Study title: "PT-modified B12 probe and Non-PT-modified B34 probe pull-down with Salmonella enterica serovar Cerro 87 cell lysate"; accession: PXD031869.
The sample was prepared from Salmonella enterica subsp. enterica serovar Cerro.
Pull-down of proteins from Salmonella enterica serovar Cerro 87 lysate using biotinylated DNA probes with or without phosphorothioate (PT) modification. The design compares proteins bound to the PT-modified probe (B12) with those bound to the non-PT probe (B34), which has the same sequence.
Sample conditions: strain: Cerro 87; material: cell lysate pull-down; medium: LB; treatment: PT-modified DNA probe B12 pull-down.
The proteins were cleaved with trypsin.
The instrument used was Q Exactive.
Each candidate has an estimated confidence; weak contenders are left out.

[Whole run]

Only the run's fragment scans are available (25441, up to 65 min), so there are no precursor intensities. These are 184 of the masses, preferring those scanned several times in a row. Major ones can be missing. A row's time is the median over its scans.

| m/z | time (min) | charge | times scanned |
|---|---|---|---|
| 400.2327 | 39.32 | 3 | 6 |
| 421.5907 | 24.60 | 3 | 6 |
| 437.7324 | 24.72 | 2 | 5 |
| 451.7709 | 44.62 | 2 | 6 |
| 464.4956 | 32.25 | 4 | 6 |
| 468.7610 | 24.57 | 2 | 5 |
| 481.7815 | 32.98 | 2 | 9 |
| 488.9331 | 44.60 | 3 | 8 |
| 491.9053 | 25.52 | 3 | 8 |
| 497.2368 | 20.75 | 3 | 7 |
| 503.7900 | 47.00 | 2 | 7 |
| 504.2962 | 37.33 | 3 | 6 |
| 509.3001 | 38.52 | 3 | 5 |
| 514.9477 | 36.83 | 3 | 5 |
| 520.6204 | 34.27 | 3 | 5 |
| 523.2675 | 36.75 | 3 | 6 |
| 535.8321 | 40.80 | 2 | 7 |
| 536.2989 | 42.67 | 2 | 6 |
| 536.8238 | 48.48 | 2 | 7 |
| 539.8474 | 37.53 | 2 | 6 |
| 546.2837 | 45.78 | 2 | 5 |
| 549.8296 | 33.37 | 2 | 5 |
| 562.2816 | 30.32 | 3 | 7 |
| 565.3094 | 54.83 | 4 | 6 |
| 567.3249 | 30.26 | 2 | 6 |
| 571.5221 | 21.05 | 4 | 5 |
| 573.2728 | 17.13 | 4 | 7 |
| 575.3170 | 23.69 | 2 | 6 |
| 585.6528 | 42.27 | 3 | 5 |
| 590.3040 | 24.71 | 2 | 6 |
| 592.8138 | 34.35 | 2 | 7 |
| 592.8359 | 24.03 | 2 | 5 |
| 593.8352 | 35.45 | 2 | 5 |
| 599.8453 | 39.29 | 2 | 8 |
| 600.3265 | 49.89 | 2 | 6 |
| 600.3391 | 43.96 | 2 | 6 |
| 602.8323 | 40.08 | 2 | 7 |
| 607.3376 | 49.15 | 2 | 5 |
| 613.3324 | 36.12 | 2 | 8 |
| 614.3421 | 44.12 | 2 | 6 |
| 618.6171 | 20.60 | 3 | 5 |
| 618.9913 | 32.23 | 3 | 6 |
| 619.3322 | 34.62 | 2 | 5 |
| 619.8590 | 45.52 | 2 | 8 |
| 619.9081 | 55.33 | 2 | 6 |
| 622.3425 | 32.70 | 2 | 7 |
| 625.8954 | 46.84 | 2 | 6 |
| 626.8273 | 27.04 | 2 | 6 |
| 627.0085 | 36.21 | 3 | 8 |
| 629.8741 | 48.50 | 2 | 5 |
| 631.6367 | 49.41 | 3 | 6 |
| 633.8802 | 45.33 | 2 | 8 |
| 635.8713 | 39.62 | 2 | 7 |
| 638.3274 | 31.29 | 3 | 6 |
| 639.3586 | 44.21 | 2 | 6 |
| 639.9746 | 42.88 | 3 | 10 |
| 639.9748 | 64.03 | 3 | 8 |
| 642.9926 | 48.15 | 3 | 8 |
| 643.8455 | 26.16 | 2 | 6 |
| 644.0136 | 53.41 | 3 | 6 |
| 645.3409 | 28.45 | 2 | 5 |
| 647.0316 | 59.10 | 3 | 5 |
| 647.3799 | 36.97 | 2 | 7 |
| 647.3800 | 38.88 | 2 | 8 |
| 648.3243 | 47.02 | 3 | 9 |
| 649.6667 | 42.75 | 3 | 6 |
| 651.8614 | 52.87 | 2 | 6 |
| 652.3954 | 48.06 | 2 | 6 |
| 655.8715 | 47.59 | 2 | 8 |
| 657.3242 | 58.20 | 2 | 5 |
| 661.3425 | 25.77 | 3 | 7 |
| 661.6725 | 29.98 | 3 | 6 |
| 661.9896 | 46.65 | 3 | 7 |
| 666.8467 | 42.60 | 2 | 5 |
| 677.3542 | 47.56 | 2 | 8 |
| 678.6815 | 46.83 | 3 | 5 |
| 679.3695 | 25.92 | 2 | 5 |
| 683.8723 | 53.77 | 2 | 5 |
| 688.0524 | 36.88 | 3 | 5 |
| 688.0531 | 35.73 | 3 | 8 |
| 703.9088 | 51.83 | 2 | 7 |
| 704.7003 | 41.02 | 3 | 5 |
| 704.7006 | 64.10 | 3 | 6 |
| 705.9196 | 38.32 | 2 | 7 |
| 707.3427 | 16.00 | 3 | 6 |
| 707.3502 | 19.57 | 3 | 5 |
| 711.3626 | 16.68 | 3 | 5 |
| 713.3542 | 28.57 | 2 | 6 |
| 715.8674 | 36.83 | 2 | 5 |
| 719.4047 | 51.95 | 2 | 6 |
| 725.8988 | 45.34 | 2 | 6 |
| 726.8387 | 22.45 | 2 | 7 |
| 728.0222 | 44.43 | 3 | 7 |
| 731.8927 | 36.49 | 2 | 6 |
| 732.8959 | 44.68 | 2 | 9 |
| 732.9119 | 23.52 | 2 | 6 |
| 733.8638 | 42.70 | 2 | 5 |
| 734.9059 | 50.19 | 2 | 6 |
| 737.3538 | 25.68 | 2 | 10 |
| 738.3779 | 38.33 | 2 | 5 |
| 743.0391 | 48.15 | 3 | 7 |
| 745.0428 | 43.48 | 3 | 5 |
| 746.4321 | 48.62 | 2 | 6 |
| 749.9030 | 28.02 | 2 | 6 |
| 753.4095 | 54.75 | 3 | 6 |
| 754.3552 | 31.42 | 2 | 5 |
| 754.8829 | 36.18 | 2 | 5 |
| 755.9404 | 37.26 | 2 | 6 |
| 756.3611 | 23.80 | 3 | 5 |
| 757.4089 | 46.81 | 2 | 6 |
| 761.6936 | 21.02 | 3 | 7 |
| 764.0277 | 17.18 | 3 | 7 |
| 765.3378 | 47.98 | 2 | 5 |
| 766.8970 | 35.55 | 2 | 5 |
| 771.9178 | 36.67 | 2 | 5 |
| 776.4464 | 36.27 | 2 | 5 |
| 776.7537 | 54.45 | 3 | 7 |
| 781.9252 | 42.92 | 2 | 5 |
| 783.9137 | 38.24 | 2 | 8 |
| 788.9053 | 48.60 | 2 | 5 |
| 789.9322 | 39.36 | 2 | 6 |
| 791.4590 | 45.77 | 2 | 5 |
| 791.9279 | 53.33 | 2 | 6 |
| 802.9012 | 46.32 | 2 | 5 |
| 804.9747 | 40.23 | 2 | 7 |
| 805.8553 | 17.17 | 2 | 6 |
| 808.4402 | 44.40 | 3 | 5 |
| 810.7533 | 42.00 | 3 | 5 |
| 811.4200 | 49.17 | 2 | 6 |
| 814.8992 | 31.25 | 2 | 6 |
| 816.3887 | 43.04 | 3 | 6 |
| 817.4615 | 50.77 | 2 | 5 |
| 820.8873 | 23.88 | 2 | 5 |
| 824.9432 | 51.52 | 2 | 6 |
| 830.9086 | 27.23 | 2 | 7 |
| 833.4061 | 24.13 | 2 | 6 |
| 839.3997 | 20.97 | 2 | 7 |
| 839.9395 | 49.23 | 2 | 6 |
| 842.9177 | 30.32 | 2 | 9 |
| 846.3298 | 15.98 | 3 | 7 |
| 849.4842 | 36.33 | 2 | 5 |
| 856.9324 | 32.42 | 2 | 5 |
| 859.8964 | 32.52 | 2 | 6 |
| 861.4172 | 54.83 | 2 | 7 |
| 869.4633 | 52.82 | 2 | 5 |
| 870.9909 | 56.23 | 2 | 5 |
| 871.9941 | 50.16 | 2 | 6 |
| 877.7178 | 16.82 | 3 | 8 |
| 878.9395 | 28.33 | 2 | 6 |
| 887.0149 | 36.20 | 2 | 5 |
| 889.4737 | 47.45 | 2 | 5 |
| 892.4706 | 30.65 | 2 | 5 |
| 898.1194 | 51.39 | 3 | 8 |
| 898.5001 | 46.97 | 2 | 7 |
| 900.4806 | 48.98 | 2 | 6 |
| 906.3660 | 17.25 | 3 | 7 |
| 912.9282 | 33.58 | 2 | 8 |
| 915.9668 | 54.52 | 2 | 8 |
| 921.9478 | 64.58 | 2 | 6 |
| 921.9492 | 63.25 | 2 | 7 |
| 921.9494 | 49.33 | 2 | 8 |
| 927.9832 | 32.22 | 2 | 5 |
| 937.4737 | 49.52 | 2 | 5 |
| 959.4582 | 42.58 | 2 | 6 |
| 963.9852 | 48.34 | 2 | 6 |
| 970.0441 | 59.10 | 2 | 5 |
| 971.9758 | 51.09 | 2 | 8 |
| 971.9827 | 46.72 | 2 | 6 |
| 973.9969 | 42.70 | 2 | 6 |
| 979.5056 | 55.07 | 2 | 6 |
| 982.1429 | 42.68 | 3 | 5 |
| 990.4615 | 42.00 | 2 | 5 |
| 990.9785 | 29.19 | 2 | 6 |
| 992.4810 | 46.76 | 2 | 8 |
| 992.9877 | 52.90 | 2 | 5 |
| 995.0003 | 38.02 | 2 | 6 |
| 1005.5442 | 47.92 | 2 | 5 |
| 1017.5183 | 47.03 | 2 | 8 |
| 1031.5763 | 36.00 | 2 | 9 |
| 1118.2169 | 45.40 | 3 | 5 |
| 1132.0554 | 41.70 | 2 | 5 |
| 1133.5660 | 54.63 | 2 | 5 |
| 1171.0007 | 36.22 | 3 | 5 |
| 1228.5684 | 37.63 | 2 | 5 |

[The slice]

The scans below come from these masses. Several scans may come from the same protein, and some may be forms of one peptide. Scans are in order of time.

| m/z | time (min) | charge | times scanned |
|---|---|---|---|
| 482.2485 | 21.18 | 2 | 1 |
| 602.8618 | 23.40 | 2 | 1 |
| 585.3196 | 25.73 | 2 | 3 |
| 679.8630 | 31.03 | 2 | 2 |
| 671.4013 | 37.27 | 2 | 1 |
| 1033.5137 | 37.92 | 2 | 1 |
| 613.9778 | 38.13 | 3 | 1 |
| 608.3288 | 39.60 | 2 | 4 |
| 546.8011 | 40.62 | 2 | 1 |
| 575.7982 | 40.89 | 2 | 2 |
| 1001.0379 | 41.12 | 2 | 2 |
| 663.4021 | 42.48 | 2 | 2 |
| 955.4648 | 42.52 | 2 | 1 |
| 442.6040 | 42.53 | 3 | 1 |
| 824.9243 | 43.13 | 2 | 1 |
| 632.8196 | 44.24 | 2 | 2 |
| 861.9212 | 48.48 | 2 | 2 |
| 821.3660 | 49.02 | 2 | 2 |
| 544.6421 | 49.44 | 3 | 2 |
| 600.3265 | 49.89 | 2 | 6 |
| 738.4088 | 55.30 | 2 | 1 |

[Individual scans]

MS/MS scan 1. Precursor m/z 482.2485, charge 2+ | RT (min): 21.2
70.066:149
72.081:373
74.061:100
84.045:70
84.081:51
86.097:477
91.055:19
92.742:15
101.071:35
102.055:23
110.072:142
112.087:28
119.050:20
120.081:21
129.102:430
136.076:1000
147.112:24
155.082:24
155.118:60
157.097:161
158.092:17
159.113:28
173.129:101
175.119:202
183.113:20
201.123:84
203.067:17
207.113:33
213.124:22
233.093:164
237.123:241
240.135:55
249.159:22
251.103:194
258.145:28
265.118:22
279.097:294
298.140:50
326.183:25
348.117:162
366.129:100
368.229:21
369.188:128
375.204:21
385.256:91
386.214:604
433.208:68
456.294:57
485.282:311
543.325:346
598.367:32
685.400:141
Proposed peptides:
1. YDSIVPGGR - 99%
Protein: Polyphosphate kinase (ppk, O86090)
Annotation: y1 at 175.119 | y4 at 386.214 | y5 at 485.282 | y6 at 598.367 | y7 at 685.400 | b2 at 279.097 | b3 at 366.129 | y1-NH3 at 158.092 | y4-NH3 at 369.188 | b3-H2O at 348.117 | a2 at 251.103 | int. PG at 155.082 | int. SI-CO at 173.129 | int. SI-H2O at 183.113 | int. SI at 201.123 | int. DS at 203.067 | immonium P at 70.066 | immonium V at 72.081 | immonium L/I at 86.097 | immonium R-NH3 at 112.087 | immonium Y at 136.076

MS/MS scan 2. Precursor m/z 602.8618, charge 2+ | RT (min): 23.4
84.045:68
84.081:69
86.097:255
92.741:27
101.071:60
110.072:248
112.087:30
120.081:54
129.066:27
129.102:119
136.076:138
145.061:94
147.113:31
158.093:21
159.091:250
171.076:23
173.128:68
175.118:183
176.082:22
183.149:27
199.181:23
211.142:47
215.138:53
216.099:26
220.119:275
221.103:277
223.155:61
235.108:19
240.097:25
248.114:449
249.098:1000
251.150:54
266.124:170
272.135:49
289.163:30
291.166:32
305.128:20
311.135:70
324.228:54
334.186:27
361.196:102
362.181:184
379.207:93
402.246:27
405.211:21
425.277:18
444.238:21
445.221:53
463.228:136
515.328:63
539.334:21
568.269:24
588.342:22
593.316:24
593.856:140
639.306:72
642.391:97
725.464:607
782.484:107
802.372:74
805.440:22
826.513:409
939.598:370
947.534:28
Proposed peptides:
1. QHITPILINR - 99%
Protein: Polyphosphate kinase (ppk, O86090)
Annotation: y1 at 175.118 | y2 at 289.163 | y3 at 402.246 | y4 at 515.328 | y6 at 725.464 | y7 at 826.513 | y8 at 939.598 | b2 at 266.124 | b3 at 379.207 | y1-NH3 at 158.093 | y2-NH3 at 272.135 | b2-H2O at 248.114 | b2-NH3 at 249.098 | b3-H2O at 361.196 | b3-NH3 at 362.181 | b4-NH3 at 463.228 | a1 at 101.071 | parent-H2O++ at 593.856 | int. PI-CO at 183.149 | int. PI at 211.142 | int. IT at 215.138 | int. HI-CO at 223.155 | int. HI at 251.150 | int. PIL at 324.228 | int. ITPI at 425.277 | immonium Q-NH3 at 84.045 | immonium L/I at 86.097 | immonium H at 110.072 | immonium R-NH3 at 112.087

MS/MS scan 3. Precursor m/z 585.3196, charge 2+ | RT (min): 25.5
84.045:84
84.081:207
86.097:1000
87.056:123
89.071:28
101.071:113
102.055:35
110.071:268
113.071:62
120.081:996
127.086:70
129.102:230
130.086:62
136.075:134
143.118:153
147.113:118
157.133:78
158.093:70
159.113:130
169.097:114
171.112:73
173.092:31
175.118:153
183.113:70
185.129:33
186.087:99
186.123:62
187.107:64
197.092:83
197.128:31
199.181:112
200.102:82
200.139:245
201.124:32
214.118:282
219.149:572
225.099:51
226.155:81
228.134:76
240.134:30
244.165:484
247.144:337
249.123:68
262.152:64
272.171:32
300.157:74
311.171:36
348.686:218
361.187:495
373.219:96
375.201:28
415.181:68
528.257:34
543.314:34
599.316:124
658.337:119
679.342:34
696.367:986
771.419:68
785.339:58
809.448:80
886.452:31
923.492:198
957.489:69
Proposed peptides:
1. FVNLPPETPR - 99%
Protein: Polyphosphate kinase (ppk, O86090)
Annotation: y1 at 175.118 | y2 at 272.171 | y3 at 373.219 | y5 at 599.316 | y5++ at 300.157 | y6 at 696.367 | y6++ at 348.686 | y7 at 809.448 | y8 at 923.492 | b2 at 247.144 | b3 at 361.187 | y1-NH3 at 158.093 | y6-NH3 at 679.342 | a2 at 219.149 | int. VN-CO at 186.123 | int. NL-CO at 200.139 | int. VN at 214.118 | int. NL at 228.134 | immonium E-H2O at 84.045 | immonium L/I at 86.097 | immonium N at 87.056 | immonium E at 102.055 | immonium F at 120.081

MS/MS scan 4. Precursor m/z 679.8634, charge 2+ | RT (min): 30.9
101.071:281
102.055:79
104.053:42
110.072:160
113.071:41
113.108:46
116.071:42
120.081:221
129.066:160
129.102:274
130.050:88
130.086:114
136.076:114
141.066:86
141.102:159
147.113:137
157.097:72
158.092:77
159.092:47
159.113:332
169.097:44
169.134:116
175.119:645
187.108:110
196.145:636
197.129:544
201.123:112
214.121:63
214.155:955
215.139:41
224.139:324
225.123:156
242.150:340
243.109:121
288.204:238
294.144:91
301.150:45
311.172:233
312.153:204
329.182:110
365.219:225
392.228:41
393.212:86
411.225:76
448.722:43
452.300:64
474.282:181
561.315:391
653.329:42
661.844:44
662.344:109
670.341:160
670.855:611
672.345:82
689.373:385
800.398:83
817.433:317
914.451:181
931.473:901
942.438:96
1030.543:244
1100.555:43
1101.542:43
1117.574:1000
Proposed peptides:
1. QLSVNQQSWLR - 99%
Protein: Polyphosphate kinase (ppk, O86090)
Annotation: y1 at 175.119 | y2 at 288.204 | y3 at 474.282 | y4 at 561.315 | y5 at 689.373 | y6 at 817.433 | y7 at 931.473 | y8 at 1030.543 | y9 at 1117.574 | b2 at 242.150 | b3 at 329.182 | y1-NH3 at 158.092 | y5-NH3 at 672.345 | y6-NH3 at 800.398 | y7-NH3 at 914.451 | y9-NH3 at 1100.555 | b2-H2O at 224.139 | b2-NH3 at 225.123 | b3-H2O at 311.172 | b3-NH3 at 312.153 | b4-NH3 at 411.225 | b6-NH3 at 653.329 | a1 at 101.071 | a2 at 214.155 | parent-H2O++ at 670.855 | int. SV-CO at 159.113 | int. SV-H2O at 169.097 | int. SV at 187.108 | int. LS at 201.123 | int. VN at 214.121 | int. NQ at 243.109 | int. SVN at 301.150 | immonium W at 159.092

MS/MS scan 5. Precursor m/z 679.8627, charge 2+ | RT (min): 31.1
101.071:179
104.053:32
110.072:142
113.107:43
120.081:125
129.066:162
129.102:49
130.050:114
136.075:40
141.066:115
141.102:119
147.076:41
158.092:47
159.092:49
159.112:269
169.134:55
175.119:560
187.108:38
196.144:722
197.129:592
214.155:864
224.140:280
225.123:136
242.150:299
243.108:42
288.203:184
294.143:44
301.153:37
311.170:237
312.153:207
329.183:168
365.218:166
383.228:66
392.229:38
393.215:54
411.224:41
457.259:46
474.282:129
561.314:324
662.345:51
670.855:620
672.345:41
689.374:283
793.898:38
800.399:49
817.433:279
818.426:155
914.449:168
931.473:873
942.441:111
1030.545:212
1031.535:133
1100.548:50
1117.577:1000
The same precursor as scan 4 and at about the same time. Shared peaks include scan 4's y2, y3, y4, y5, y6, y7, y8 and y9.
Proposed peptides:
1. QLSVNQQSWLR - 99%
Protein: Polyphosphate kinase (ppk, O86090)
Annotation: y1 at 175.119 | y2 at 288.203 | y3 at 474.282 | y4 at 561.314 | y5 at 689.374 | y6 at 817.433 | y7 at 931.473 | y8 at 1030.545 | y9 at 1117.577 | b2 at 242.150 | b3 at 329.183 | y1-NH3 at 158.092 | y3-NH3 at 457.259 | y5-NH3 at 672.345 | y6-NH3 at 800.399 | y7-NH3 at 914.449 | y9-NH3 at 1100.548 | b2-H2O at 224.140 | b2-NH3 at 225.123 | b3-H2O at 311.170 | b3-NH3 at 312.153 | b4-NH3 at 411.224 | a1 at 101.071 | a2 at 214.155 | parent-H2O++ at 670.855 | int. SV-CO at 159.112 | int. SV at 187.108 | int. NQ at 243.108 | int. SVN at 301.153 | immonium W at 159.092

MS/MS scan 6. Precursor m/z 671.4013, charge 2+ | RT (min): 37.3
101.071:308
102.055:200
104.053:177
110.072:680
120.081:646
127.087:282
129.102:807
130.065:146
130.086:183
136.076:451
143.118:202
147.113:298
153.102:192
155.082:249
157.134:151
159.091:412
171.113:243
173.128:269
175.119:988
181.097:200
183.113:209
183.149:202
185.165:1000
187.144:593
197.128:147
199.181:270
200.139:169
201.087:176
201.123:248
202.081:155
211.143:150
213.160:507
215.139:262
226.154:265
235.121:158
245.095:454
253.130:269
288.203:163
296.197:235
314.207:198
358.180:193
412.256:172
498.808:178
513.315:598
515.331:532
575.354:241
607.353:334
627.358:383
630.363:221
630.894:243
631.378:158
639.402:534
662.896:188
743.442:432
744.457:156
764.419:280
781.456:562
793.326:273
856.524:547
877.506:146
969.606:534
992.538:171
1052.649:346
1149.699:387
Proposed peptides:
1. KPM(ox)ILLDNILR - 99%
Protein: Polyphosphate kinase (ppk, O86090)
Annotation: y1 at 175.119 | y2 at 288.203 | y4 at 515.331 | y5 at 630.363 | y6 at 743.442 | y7 at 856.524 | y8 at 969.606 | y10++ at 607.353 | b2 at 226.154 | y9-CH4SO at 1052.649 | y10-CH4SO at 1149.699 | y10-CH4SO++ at 575.354 | parent-CH4SO++ at 639.402 | int. PM(ox)I at 358.180 | immonium M at 104.053

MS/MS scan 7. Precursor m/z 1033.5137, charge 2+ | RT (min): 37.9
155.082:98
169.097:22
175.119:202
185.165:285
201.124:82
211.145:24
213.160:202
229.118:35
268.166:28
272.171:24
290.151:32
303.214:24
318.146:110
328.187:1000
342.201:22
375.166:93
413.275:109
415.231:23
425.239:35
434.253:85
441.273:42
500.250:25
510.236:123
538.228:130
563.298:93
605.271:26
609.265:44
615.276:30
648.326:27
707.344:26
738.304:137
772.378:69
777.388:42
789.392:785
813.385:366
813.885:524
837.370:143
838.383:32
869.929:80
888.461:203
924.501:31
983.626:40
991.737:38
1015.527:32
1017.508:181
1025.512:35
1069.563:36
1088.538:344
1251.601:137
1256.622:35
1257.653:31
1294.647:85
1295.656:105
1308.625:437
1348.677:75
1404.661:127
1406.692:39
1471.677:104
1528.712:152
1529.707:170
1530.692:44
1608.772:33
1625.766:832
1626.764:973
Proposed peptides:
1. LVDLPGYGYAEVPEEMKR - 99%
Protein: Probable GTP-binding protein EngB (engB, P64068)
Annotation: y1 at 175.119 | y2 at 303.214 | y3 at 434.253 | y4 at 563.298 | y6 at 789.392 | y7 at 888.461 | y8 at 1017.508 | y9 at 1088.538 | y10 at 1251.601 | y11 at 1308.625 | y12 at 1471.677 | y13 at 1528.712 | y14 at 1625.766 | y14++ at 813.385 | y15++ at 869.929 | b2 at 213.160 | b3 at 328.187 | b4 at 441.273 | a2 at 185.165 | a4 at 413.275 | int. PG at 155.082 | int. DL-CO at 201.124 | int. LP at 211.145 | int. DL at 229.118 | int. LPG at 268.166 | int. PGY at 318.146 | int. PGYG at 375.166 | int. VDLP at 425.239 | int. PGYGY at 538.228 | int. PGYGYA at 609.265 | y14++ isotope at 813.885 | y13 isotope at 1529.707 | y14 isotope at 1626.764

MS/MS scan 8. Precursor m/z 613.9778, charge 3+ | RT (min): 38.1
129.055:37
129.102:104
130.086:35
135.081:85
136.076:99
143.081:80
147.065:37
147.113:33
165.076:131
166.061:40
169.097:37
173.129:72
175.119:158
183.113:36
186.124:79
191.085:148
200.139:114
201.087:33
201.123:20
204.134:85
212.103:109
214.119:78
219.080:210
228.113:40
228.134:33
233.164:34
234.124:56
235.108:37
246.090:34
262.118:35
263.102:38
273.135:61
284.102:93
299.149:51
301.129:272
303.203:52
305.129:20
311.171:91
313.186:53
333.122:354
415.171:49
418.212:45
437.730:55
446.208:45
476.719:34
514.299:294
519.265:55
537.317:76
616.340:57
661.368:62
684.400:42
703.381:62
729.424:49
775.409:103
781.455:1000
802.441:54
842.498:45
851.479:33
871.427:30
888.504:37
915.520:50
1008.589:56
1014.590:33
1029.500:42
Proposed peptides:
1. YHNFKDFINFPNVGK - 99%
Protein: Polyphosphate kinase (ppk, O86090)
Annotation: y1 at 147.113 | y2 at 204.134 | y3 at 303.203 | y5 at 514.299 | y6 at 661.368 | y7 at 775.409 | b2 at 301.129 | b3 at 415.171 | b7++ at 476.719 | y1-H2O at 129.102 | y1-NH3 at 130.086 | y2-H2O at 186.124 | a2 at 273.135 | int. PNV at 311.171 | immonium Y at 136.076

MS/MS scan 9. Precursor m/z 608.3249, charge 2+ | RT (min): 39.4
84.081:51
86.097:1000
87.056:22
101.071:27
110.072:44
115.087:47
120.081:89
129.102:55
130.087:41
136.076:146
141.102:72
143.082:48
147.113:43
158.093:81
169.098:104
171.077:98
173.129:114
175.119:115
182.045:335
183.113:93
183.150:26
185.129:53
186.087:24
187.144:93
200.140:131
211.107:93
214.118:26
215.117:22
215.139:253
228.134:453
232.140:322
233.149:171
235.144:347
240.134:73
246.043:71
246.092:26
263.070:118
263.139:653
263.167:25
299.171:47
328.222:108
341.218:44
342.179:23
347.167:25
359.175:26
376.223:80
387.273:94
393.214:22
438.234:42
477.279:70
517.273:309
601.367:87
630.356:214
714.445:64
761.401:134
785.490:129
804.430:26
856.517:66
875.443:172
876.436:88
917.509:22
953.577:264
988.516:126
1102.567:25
Proposed peptides:
1. DM(ox)PAALVDVLR - 95%
Protein: Polyphosphate kinase (ppk, O86090)
Annotation: y1 at 175.119 | y3 at 387.273 | y5 at 601.367 | y6 at 714.445 | y7 at 785.490 | y8 at 856.517 | y9 at 953.577 | b2 at 263.070 | y1-NH3 at 158.093 | int. PAA at 240.134 | immonium L/I at 86.097
Apparently also in the isolation window: INLNMIGLDGR (2+, m/z 608.33): b2 at 228.134 | y2 at 232.140 | b3 at 341.218 | y3 at 347.167 | y5 at 517.273 | y6 at 630.356 | y7 at 761.401 | y8 at 875.443 | y10 at 1102.567

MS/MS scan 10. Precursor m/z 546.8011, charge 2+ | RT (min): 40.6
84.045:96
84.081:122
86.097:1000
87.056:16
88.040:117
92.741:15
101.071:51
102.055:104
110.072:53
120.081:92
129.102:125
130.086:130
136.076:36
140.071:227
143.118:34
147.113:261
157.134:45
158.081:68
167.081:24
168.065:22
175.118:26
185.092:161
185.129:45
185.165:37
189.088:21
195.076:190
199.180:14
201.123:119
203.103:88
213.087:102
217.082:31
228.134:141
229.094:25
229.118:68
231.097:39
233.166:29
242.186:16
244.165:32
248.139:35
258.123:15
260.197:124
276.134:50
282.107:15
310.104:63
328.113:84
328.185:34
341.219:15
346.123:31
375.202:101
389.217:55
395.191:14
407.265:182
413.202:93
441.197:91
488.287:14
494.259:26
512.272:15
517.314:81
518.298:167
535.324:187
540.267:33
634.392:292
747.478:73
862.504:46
Proposed peptides:
1. ETDLVQFLK - 99%
Protein: Polyphosphate kinase (ppk, O86090)
Annotation: y1 at 147.113 | y2 at 260.197 | y3 at 407.265 | y4 at 535.324 | y5 at 634.392 | y6 at 747.478 | y7 at 862.504 | b2 at 231.097 | b3 at 346.123 | y1-H2O at 129.102 | y1-NH3 at 130.086 | y2-H2O at 242.186 | y4-H2O at 517.314 | y4-NH3 at 518.298 | b2-H2O at 213.087 | b3-H2O at 328.113 | b4-H2O at 441.197 | b5-H2O at 540.267 | a1 at 102.055 | a2 at 203.103 | int. TD-CO at 189.088 | int. DL-CO at 201.123 | int. TD at 217.082 | int. VQ at 228.134 | int. DL at 229.118 | int. QF-CO at 248.139 | int. QF at 276.134 | int. DLV at 328.185 | int. LVQ at 341.219 | int. VQF at 375.202 | int. QFL at 389.217 | int. LVQF at 488.287 | immonium E-H2O at 84.045 | immonium K-NH3 at 84.081 | immonium L/I at 86.097 | immonium D at 88.040 | immonium Q at 101.071 | immonium F at 120.081

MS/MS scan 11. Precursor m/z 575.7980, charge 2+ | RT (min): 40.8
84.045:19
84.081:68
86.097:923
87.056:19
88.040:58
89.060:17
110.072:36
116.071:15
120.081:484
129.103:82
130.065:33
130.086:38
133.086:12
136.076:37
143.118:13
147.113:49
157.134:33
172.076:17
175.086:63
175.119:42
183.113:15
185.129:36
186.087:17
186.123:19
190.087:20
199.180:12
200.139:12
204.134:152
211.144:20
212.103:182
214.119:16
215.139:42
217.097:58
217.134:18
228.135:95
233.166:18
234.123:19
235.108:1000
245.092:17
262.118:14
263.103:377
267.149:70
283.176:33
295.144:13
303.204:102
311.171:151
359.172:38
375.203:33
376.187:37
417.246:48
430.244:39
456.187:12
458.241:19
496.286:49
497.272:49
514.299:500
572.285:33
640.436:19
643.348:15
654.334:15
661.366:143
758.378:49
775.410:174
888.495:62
Compared with scan 8, the neutral mass is about 689.33 Da lighter. Shared peaks include scan 8's y1, y2, y3, y5, y6 and y7.
Proposed peptides:
1. DFINFPNVGK - 99%
Protein: Polyphosphate kinase (ppk, O86090)
Annotation: y1 at 147.113 | y2 at 204.134 | y3 at 303.204 | y4 at 417.246 | y5 at 514.299 | y6 at 661.366 | y7 at 775.410 | y8 at 888.495 | b2 at 263.103 | b3 at 376.187 | y1-H2O at 129.103 | y1-NH3 at 130.086 | y2-H2O at 186.123 | y5-NH3 at 497.272 | y7-NH3 at 758.378 | b2-H2O at 245.092 | a1 at 88.040 | a2 at 235.108 | int. IN-CO at 200.139 | int. PN at 212.103 | int. NV at 214.119 | int. IN at 228.135 | int. NF-CO at 234.123 | int. NF at 262.118 | int. PNV at 311.171 | int. NFP at 359.172 | int. FIN at 375.203 | int. FPNV at 458.241 | immonium K-NH3 at 84.081 | immonium L/I at 86.097 | immonium N at 87.056 | immonium F at 120.081

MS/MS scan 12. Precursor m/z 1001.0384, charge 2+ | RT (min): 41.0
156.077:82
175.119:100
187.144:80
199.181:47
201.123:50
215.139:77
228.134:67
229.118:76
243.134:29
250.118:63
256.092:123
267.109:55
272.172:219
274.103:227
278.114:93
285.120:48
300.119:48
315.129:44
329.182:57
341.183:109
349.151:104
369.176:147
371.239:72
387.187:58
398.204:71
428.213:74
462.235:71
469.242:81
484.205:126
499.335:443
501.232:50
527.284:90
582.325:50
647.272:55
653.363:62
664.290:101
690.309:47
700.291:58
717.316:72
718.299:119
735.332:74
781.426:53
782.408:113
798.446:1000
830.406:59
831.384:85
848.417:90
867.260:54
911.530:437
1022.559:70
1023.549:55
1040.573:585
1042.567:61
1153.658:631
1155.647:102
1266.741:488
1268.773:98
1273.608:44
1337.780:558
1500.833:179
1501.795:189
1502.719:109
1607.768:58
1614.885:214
Proposed peptides:
1. GDTINYALLEIPSDKVPR - 99%
Protein: Polyphosphate kinase (ppk, O86090)
Annotation: y1 at 175.119 | y2 at 272.172 | y3 at 371.239 | y4 at 499.335 | y7 at 798.446 | y8 at 911.530 | y9 at 1040.573 | y10 at 1153.658 | y11 at 1266.741 | y12 at 1337.780 | y13 at 1500.833 | y14 at 1614.885 | b3 at 274.103 | b4 at 387.187 | b5 at 501.232 | b6 at 664.290 | b7 at 735.332 | b8 at 848.417 | y7-NH3 at 781.426 | y9-H2O at 1022.559 | y9-NH3 at 1023.549 | b3-H2O at 256.092 | b4-H2O at 369.176 | b5-NH3 at 484.205 | b6-NH3 at 647.272 | b7-H2O at 717.316 | b7-NH3 at 718.299 | b8-H2O at 830.406 | b8-NH3 at 831.384 | int. TI-CO at 187.144 | int. TI at 215.139 | int. IN at 228.134 | int. LE at 243.134 | int. NY-CO at 250.118 | int. NY at 278.114 | int. PSD at 300.119 | int. TIN at 329.182 | int. NYA at 349.151 | int. PSDK at 428.213 | int. INYA at 462.235 | int. PSDKV at 527.284

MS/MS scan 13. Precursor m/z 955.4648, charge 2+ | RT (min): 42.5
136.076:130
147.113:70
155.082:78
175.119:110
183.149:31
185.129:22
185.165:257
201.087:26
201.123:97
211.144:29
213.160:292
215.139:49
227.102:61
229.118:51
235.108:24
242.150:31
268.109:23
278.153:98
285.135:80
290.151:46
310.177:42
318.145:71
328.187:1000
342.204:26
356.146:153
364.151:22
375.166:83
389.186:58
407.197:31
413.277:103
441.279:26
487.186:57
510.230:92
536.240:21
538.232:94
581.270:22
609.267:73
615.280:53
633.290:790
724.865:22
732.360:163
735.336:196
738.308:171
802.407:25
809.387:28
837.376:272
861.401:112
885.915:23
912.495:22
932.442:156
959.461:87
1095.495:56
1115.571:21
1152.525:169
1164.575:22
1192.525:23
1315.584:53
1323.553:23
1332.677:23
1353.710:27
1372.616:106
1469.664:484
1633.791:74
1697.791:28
Against scan 7, the neutral mass is about 156.10 Da lighter. Shared peaks include scan 7's b2 and b3. Shifted by that mass: scan 7's y2 to 147.113 (y1 here), y3 to 278.153 (y2 here), y4 to 407.197 (y3 here), y6 to 633.290 (y5 here), y7 to 732.360 (y6 here).
Proposed peptides:
1. LVDLPGYGYAEVPEEMK - 99%
Protein: Probable GTP-binding protein EngB (engB, P64068)
Annotation: y1 at 147.113 | y2 at 278.153 | y3 at 407.197 | y4 at 536.240 | y5 at 633.290 | y6 at 732.360 | y7 at 861.401 | y8 at 932.442 | y9 at 1095.495 | y10 at 1152.525 | y11 at 1315.584 | y12 at 1372.616 | y13 at 1469.664 | y13++ at 735.336 | b2 at 213.160 | b3 at 328.187 | y3-H2O at 389.186 | y5-H2O at 615.280 | b3-H2O at 310.177 | a2 at 185.165 | int. PG at 155.082 | int. LP-CO at 183.149 | int. AE at 201.087 | int. DL-CO at 201.123 | int. LP at 211.144 | int. PE at 227.102 | int. DL at 229.118 | int. YA at 235.108 | int. PGY at 318.145 | int. PEE at 356.146 | int. YAE at 364.151 | int. PGYG at 375.166 | int. PEEM at 487.186 | int. PGYGY at 538.232 | int. PGYGYA at 609.267 | immonium Y at 136.076

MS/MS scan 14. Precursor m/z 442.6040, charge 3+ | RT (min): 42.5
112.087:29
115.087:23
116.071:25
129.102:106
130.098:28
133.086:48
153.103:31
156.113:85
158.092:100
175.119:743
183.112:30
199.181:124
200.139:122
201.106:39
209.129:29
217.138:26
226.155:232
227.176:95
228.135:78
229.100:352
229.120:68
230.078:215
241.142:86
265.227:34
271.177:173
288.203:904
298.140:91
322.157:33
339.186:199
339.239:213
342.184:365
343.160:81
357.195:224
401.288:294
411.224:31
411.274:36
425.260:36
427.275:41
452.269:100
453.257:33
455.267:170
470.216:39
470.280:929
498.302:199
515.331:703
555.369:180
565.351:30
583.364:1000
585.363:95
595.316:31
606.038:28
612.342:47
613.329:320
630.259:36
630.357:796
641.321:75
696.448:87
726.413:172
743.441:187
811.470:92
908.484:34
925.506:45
Compared with scan 6, the neutral mass is about 16.00 Da lighter. Recurring here: that scan's b2, y1, y2, y4, y5 and y6.
Proposed peptides:
1. KPMILLDNILR - 99%
Protein: Polyphosphate kinase (ppk, O86090)
Annotation: y1 at 175.119 | y2 at 288.203 | y3 at 401.288 | y4 at 515.331 | y5 at 630.357 | y6 at 743.441 | b2 at 226.155 | b3 at 357.195 | b4 at 470.280 | b5 at 583.364 | b6 at 696.448 | b7 at 811.470 | y1-NH3 at 158.092 | y2-NH3 at 271.177 | y4-NH3 at 498.302 | y5-H2O at 612.342 | y5-NH3 at 613.329 | y6-NH3 at 726.413 | b2-NH3 at 209.129 | b3-H2O at 339.186 | b4-H2O at 452.269 | b4-NH3 at 453.257 | b5-H2O at 565.351 | b8-NH3 at 908.484 | a5 at 555.369 | int. IL-CO at 199.181 | int. NI-CO at 200.139 | int. PM-CO at 201.106 | int. IL at 227.176 | int. NI at 228.135 | int. PM at 229.100 | int. LD at 229.120 | int. DN at 230.078 | int. PMI at 342.184 | int. LDN at 343.160 | int. PMIL at 455.267 | immonium R-NH3 at 112.087

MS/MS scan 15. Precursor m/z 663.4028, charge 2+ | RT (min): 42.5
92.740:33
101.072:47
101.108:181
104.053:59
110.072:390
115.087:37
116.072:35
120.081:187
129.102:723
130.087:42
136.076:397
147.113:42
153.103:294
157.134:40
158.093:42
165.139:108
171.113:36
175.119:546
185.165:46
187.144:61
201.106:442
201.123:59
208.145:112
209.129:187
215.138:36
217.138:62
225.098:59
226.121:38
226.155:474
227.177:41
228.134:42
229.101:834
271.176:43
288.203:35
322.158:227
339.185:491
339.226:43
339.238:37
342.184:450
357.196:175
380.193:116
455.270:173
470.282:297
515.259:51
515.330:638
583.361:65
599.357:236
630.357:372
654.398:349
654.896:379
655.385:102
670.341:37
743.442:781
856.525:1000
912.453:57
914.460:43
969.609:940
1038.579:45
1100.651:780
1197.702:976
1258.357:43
Same neutral mass as scan 14, in a different charge state and at about the same time. The peaks in common include scan 14's b3, b4, b5, y1, y2, y4, y5 and y6.
Proposed peptides:
1. KPMILLDNILR - 99%
Protein: Polyphosphate kinase (ppk, O86090)
Annotation: y1 at 175.119 | y2 at 288.203 | y4 at 515.330 | y5 at 630.357 | y6 at 743.442 | y7 at 856.525 | y8 at 969.609 | y9 at 1100.651 | y10 at 1197.702 | y10++ at 599.357 | b2 at 226.155 | b3 at 357.196 | b4 at 470.282 | b5 at 583.361 | y1-NH3 at 158.093 | y2-NH3 at 271.176 | b2-H2O at 208.145 | b2-NH3 at 209.129 | b3-H2O at 339.185 | a1 at 101.108 | parent-H2O++ at 654.398 | parent-NH3++ at 654.896 | int. PM-CO at 201.106 | int. IL at 227.177 | int. NI at 228.134 | int. PM at 229.101 | int. PMI at 342.184 | int. PMIL at 455.270 | immonium M at 104.053

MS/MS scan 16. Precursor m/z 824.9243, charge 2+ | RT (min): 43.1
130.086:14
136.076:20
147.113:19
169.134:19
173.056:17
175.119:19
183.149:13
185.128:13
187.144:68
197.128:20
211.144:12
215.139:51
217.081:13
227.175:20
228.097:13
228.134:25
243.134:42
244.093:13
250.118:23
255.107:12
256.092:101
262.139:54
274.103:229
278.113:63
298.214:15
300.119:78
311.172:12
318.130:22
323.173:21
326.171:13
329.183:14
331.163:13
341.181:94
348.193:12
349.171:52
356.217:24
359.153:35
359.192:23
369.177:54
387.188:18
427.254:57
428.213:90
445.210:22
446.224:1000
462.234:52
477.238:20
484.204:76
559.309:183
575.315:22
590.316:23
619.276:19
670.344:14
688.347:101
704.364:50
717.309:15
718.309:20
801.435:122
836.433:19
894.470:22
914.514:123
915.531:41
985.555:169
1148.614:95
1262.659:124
Compared with scan 12, the neutral mass is about 352.23 Da lighter. The peaks in common include scan 12's b3 and b4. Moved by the same mass: scan 12's y4 to 147.113 (y1 here), y7 to 446.224 (y4 here), y8 to 559.309 (y5 here), y9 to 688.347 (y6 here), y10 to 801.435 (y7 here).
Proposed peptides:
1. GDTINYALLEIPSDK - 99%
Protein: Polyphosphate kinase (ppk, O86090)
Annotation: y1 at 147.113 | y2 at 262.139 | y3 at 349.171 | y4 at 446.224 | y5 at 559.309 | y6 at 688.347 | y7 at 801.435 | y8 at 914.514 | y9 at 985.555 | y10 at 1148.614 | y11 at 1262.659 | b2 at 173.056 | b3 at 274.103 | b4 at 387.188 | y1-NH3 at 130.086 | y3-H2O at 331.163 | y4-H2O at 428.213 | y6-H2O at 670.344 | b3-H2O at 256.092 | b4-H2O at 369.177 | b5-NH3 at 484.204 | b7-NH3 at 718.309 | a4 at 359.192 | int. IP-CO at 183.149 | int. AL at 185.128 | int. TI-CO at 187.144 | int. TI-H2O at 197.128 | int. IP at 211.144 | int. TI at 215.139 | int. DT at 217.081 | int. LL at 227.175 | int. IN at 228.134 | int. LE at 243.134 | int. NY-CO at 250.118 | int. NY at 278.113 | int. ALL at 298.214 | int. PSD at 300.119 | int. TIN-H2O at 311.172 | int. TIN at 329.183 | int. YAL at 348.193 | int. LLE at 356.217 | int. ALLE at 427.254 | int. INYA at 462.234 | immonium Y at 136.076

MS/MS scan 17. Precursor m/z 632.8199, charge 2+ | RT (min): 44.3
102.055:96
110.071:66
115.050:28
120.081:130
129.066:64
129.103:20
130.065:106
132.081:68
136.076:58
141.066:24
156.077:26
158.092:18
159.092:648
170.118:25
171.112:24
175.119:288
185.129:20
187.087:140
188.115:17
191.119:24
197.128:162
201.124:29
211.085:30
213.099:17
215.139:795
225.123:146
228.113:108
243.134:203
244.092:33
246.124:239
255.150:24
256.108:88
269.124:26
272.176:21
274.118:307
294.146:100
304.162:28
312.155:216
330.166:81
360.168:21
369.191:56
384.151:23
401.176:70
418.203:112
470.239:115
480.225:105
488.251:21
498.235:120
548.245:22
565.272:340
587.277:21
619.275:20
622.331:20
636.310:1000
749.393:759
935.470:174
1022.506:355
Proposed peptides:
1. ELSWLAFNER - 99%
Protein: Polyphosphate kinase (ppk, O86090)
Annotation: y1 at 175.119 | y2 at 304.162 | y3 at 418.203 | y4 at 565.272 | y5 at 636.310 | y6 at 749.393 | y7 at 935.470 | y8 at 1022.506 | b2 at 243.134 | b3 at 330.166 | y1-NH3 at 158.092 | y3-NH3 at 401.176 | y4-NH3 at 548.245 | b2-H2O at 225.123 | b3-H2O at 312.155 | b4-H2O at 498.235 | a1 at 102.055 | a2 at 215.139 | int. LA at 185.129 | int. LS at 201.124 | int. NE at 244.092 | int. SW-CO at 246.124 | int. SW-H2O at 256.108 | int. SW at 274.118 | immonium F at 120.081 | immonium W at 159.092

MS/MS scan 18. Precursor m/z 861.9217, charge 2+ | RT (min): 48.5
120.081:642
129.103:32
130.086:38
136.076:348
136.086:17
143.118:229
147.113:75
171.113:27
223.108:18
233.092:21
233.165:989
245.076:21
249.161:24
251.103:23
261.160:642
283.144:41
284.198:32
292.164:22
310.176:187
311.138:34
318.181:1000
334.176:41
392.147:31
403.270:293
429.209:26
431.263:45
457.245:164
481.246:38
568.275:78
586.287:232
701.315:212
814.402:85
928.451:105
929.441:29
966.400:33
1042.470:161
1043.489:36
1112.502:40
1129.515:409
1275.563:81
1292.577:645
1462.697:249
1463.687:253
Proposed peptides:
1. FLGIYSNNLDEFYK - 99%
Protein: Polyphosphate kinase (ppk, O86090)
Annotation: y1 at 147.113 | y2 at 310.176 | y3 at 457.245 | y4 at 586.287 | y5 at 701.315 | y6 at 814.402 | y9 at 1129.515 | y10 at 1292.577 | y12 at 1462.697 | b2 at 261.160 | b3 at 318.181 | b4 at 431.263 | y1-H2O at 129.103 | y1-NH3 at 130.086 | y2-H2O at 292.164 | y4-H2O at 568.275 | y10-NH3 at 1275.563 | a2 at 233.165 | a4 at 403.270 | int. LG-CO at 143.118 | int. LG at 171.113 | int. YS-CO at 223.108 | int. YS-H2O at 233.092 | int. DE at 245.076 | int. YS at 251.103 | int. FY-CO at 283.144 | int. LGI at 284.198 | int. FY at 311.138 | int. GIY at 334.176 | int. DEF at 392.147 | int. SNNL at 429.209 | immonium F at 120.081 | immonium Y at 136.076

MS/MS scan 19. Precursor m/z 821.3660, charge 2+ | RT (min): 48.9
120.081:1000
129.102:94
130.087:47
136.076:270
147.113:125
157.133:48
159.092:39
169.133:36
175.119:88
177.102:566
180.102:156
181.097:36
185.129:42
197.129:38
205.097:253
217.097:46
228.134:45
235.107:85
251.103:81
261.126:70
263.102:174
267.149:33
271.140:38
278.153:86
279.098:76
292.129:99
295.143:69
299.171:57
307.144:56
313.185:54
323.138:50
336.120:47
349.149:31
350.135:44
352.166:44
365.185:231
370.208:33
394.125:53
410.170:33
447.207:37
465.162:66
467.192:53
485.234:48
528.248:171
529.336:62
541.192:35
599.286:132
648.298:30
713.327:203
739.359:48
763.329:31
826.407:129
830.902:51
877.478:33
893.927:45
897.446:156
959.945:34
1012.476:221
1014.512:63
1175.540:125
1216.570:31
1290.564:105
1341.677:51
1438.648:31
Proposed peptides:
1. GFFDYDALNAYSMK - 99%
Protein: Polyphosphate kinase (ppk, O86090)
Annotation: y1 at 147.113 | y2 at 278.153 | y3 at 365.185 | y4 at 528.248 | y5 at 599.286 | y6 at 713.327 | y7 at 826.407 | y8 at 897.446 | y9 at 1012.476 | y10 at 1175.540 | y11 at 1290.564 | b2 at 205.097 | b3 at 352.166 | b4 at 467.192 | y1-H2O at 129.102 | y1-NH3 at 130.087 | y2-NH3 at 261.126 | a2 at 177.102 | int. AL-CO at 157.133 | int. AL at 185.129 | int. LN at 228.134 | int. AY at 235.107 | int. YS at 251.103 | int. FD at 263.102 | int. FF-CO at 267.149 | int. DY at 279.098 | int. FF at 295.143 | int. ALN at 299.171 | int. NAY at 349.149 | int. YDA at 350.135 | int. ALNA at 370.208 | int. DYD at 394.125 | int. FFD at 410.170 | int. DYDA at 465.162 | int. FDYD at 541.192 | immonium F at 120.081 | immonium Y at 136.076

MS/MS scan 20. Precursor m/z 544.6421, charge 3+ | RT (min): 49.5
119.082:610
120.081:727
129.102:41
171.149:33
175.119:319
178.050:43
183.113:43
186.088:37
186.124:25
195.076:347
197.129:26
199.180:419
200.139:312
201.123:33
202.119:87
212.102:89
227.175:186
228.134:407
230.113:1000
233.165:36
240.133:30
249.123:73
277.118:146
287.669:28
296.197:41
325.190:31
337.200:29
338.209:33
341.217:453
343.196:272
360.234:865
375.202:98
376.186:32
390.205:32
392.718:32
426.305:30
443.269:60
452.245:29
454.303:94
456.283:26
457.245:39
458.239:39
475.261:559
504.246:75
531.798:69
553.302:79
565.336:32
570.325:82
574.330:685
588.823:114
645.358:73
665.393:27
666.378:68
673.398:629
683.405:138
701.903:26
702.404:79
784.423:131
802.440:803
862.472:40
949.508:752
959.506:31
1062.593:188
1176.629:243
Proposed peptides:
1. TQLINLFEVVDGKR - 99%
Protein: Probable GTP-binding protein EngB (engB, P64068)
Annotation: y1 at 175.119 | y3 at 360.234 | y4 at 475.261 | y5 at 574.330 | y5++ at 287.669 | y6 at 673.398 | y6++ at 337.200 | y7 at 802.440 | y8 at 949.508 | y9 at 1062.593 | y9++ at 531.798 | y10 at 1176.629 | y10++ at 588.823 | y11++ at 645.358 | y12++ at 701.903 | b2 at 230.113 | b3 at 343.196 | b4 at 456.283 | b5 at 570.325 | b6 at 683.405 | b8 at 959.506 | y4-H2O at 457.245 | y4-NH3 at 458.239 | y7-H2O at 784.423 | y7-H2O++ at 392.718 | b2-H2O at 212.102 | b3-H2O at 325.190 | b5-NH3 at 553.302 | b6-H2O at 665.393 | b6-NH3 at 666.378 | a2 at 202.119 | int. GK at 186.124 | int. LI-CO at 199.180 | int. IN-CO at 200.139 | int. LI at 227.175 | int. IN at 228.134 | int. FE-CO at 249.123 | int. FE at 277.118 | int. LIN at 341.217 | int. NLF at 375.202 | int. FEV at 376.186 | int. LINL at 454.303 | int. NLFE at 504.246 | immonium F at 120.081

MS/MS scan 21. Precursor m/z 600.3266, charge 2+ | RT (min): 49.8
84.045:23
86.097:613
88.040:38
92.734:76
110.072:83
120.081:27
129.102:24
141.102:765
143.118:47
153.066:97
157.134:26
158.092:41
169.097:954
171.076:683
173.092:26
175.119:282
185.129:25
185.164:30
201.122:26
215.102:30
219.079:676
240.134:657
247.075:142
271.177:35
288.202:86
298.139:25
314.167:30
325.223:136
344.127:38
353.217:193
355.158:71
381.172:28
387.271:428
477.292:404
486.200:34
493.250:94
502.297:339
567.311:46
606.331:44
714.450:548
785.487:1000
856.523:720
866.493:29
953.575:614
Against scan 9, the neutral mass is about 16.00 Da lighter. Recurring here: that scan's y1, y3, y6, y7, y8 and y9. Shifted by that mass: scan 9's b2 to 247.075.
Proposed peptides:
1. DMPAALVDVLR - 99%
Protein: Polyphosphate kinase (ppk, O86090)
Annotation: y1 at 175.119 | y2 at 288.202 | y3 at 387.271 | y4 at 502.297 | y6 at 714.450 | y7 at 785.487 | y8 at 856.523 | y9 at 953.575 | y9++ at 477.292 | b2 at 247.075 | b3 at 344.127 | b5 at 486.200 | y1-NH3 at 158.092 | y2-NH3 at 271.177 | a1 at 88.040 | a2 at 219.079 | int. PA-CO at 141.102 | int. AL-CO at 157.134 | int. PA at 169.097 | int. AL at 185.129 | int. VD at 215.102 | int. PAA at 240.134 | int. PAAL at 353.217 | int. PAALVD at 567.311 | immonium L/I at 86.097

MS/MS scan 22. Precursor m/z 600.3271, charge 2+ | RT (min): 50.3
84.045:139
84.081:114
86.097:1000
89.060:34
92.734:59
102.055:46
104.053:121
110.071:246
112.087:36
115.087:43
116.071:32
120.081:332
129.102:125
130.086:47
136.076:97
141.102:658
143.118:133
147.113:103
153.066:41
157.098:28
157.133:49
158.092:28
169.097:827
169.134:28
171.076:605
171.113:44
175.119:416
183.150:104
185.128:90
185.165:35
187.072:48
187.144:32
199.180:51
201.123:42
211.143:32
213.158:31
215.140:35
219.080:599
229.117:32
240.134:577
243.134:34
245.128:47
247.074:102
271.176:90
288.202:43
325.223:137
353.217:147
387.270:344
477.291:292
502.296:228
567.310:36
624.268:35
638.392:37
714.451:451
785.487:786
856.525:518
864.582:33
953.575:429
The same precursor as scan 21. Recurring here: scan 21's y2, y3, y4, y6, y7, y8, y9 and y9++.
Proposed peptides:
1. DMPAALVDVLR - 99%
Protein: Polyphosphate kinase (ppk, O86090)
Annotation: y1 at 175.119 | y2 at 288.202 | y3 at 387.270 | y4 at 502.296 | y6 at 714.451 | y7 at 785.487 | y8 at 856.525 | y9 at 953.575 | y9++ at 477.291 | b2 at 247.074 | y1-NH3 at 158.092 | y2-NH3 at 271.176 | a2 at 219.080 | int. PA-CO at 141.102 | int. AL-CO at 157.133 | int. PA at 169.097 | int. AL at 185.128 | int. LV-CO at 185.165 | int. LV at 213.158 | int. PAA at 240.134 | int. PAAL at 353.217 | int. PAALVD at 567.310 | immonium L/I at 86.097 | immonium M at 104.053 | immonium R-NH3 at 112.087

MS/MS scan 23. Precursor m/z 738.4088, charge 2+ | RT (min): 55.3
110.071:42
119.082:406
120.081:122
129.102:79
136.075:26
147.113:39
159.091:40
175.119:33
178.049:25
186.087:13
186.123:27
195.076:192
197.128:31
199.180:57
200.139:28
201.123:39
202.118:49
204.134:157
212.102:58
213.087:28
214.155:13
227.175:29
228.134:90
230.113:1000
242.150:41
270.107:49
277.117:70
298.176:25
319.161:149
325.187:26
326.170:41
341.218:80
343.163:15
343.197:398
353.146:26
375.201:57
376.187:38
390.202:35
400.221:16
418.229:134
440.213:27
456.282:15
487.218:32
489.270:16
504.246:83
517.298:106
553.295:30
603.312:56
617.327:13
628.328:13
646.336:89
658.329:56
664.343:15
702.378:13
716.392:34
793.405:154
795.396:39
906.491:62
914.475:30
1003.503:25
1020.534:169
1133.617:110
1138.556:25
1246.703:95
Against scan 20, this peptide measures about 156.10 Da lighter. Recurring here: that scan's b2, b3 and b4. Moved by the same mass: that scan's y3 to 204.134 (y2 here), y4 to 319.161 (y3 here), y5 to 418.229 (y4 here), y6 to 517.298 (y5 here), y7 to 646.336 (y6 here).
Proposed peptides:
1. TQLINLFEVVDGK - 99%
Protein: Probable GTP-binding protein EngB (engB, P64068)
Annotation: y1 at 147.113 | y2 at 204.134 | y3 at 319.161 | y4 at 418.229 | y5 at 517.298 | y6 at 646.336 | y7 at 793.405 | y8 at 906.491 | y9 at 1020.534 | y10 at 1133.617 | y11 at 1246.703 | b2 at 230.113 | b3 at 343.197 | b4 at 456.282 | y1-H2O at 129.102 | y2-H2O at 186.123 | y4-H2O at 400.221 | y6-H2O at 628.328 | y9-NH3 at 1003.503 | b2-H2O at 212.102 | b2-NH3 at 213.087 | b3-H2O at 325.187 | b3-NH3 at 326.170 | b5-NH3 at 553.295 | a2 at 202.118 | int. LI-CO at 199.180 | int. IN-CO at 200.139 | int. QL-CO at 214.155 | int. LI at 227.175 | int. IN at 228.134 | int. QL at 242.150 | int. FE at 277.117 | int. LIN at 341.218 | int. NLF at 375.201 | int. FEV at 376.187 | int. LFE at 390.202 | int. LFEV at 489.270 | int. NLFE at 504.246 | immonium F at 120.081

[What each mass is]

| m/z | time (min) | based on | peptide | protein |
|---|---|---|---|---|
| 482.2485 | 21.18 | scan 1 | YDSIVPGGR | ppk |
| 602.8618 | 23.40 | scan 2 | QHITPILINR | ppk |
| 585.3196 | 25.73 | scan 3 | FVNLPPETPR | ppk |
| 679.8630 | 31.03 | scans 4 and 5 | QLSVNQQSWLR | ppk |
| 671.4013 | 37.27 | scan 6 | KPM(ox)ILLDNILR | ppk |
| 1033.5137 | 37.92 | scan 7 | LVDLPGYGYAEVPEEMKR | engB |
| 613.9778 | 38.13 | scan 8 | YHNFKDFINFPNVGK | ppk |
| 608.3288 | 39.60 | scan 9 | DM(ox)PAALVDVLR | ppk |
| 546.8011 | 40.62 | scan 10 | ETDLVQFLK | ppk |
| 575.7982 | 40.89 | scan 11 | DFINFPNVGK | ppk |
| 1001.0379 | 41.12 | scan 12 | GDTINYALLEIPSDKVPR | ppk |
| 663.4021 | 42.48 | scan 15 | KPMILLDNILR | ppk |
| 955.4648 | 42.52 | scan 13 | LVDLPGYGYAEVPEEMK | engB |
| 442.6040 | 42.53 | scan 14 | KPMILLDNILR | ppk |
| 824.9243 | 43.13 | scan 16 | GDTINYALLEIPSDK | ppk |
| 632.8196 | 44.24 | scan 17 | ELSWLAFNER | ppk |
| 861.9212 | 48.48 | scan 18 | FLGIYSNNLDEFYK | ppk |
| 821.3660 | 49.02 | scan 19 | GFFDYDALNAYSMK | ppk |
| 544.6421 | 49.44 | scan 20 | TQLINLFEVVDGKR | engB |
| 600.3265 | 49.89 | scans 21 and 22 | DMPAALVDVLR | ppk |
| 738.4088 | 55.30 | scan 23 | TQLINLFEVVDGK | engB |

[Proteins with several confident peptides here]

- Scans 1, 2, 3, 4, 5, 6, 8, 9, 10, 11, 12, 14, 15, 16, 17, 18, 19, 21 and 22: 14 peptides of Polyphosphate kinase (ppk, O86090). These scans cover residues 11-20, 38-51, 114-124, 133-151, 164-191, 194-204, 213-226, 267-277 and 285-308 of its 688 residues.
- Scans 7, 13, 20 and 23: 4 peptides of Probable GTP-binding protein EngB (engB, P64068). These scans cover residues 62-93 of its 210 residues.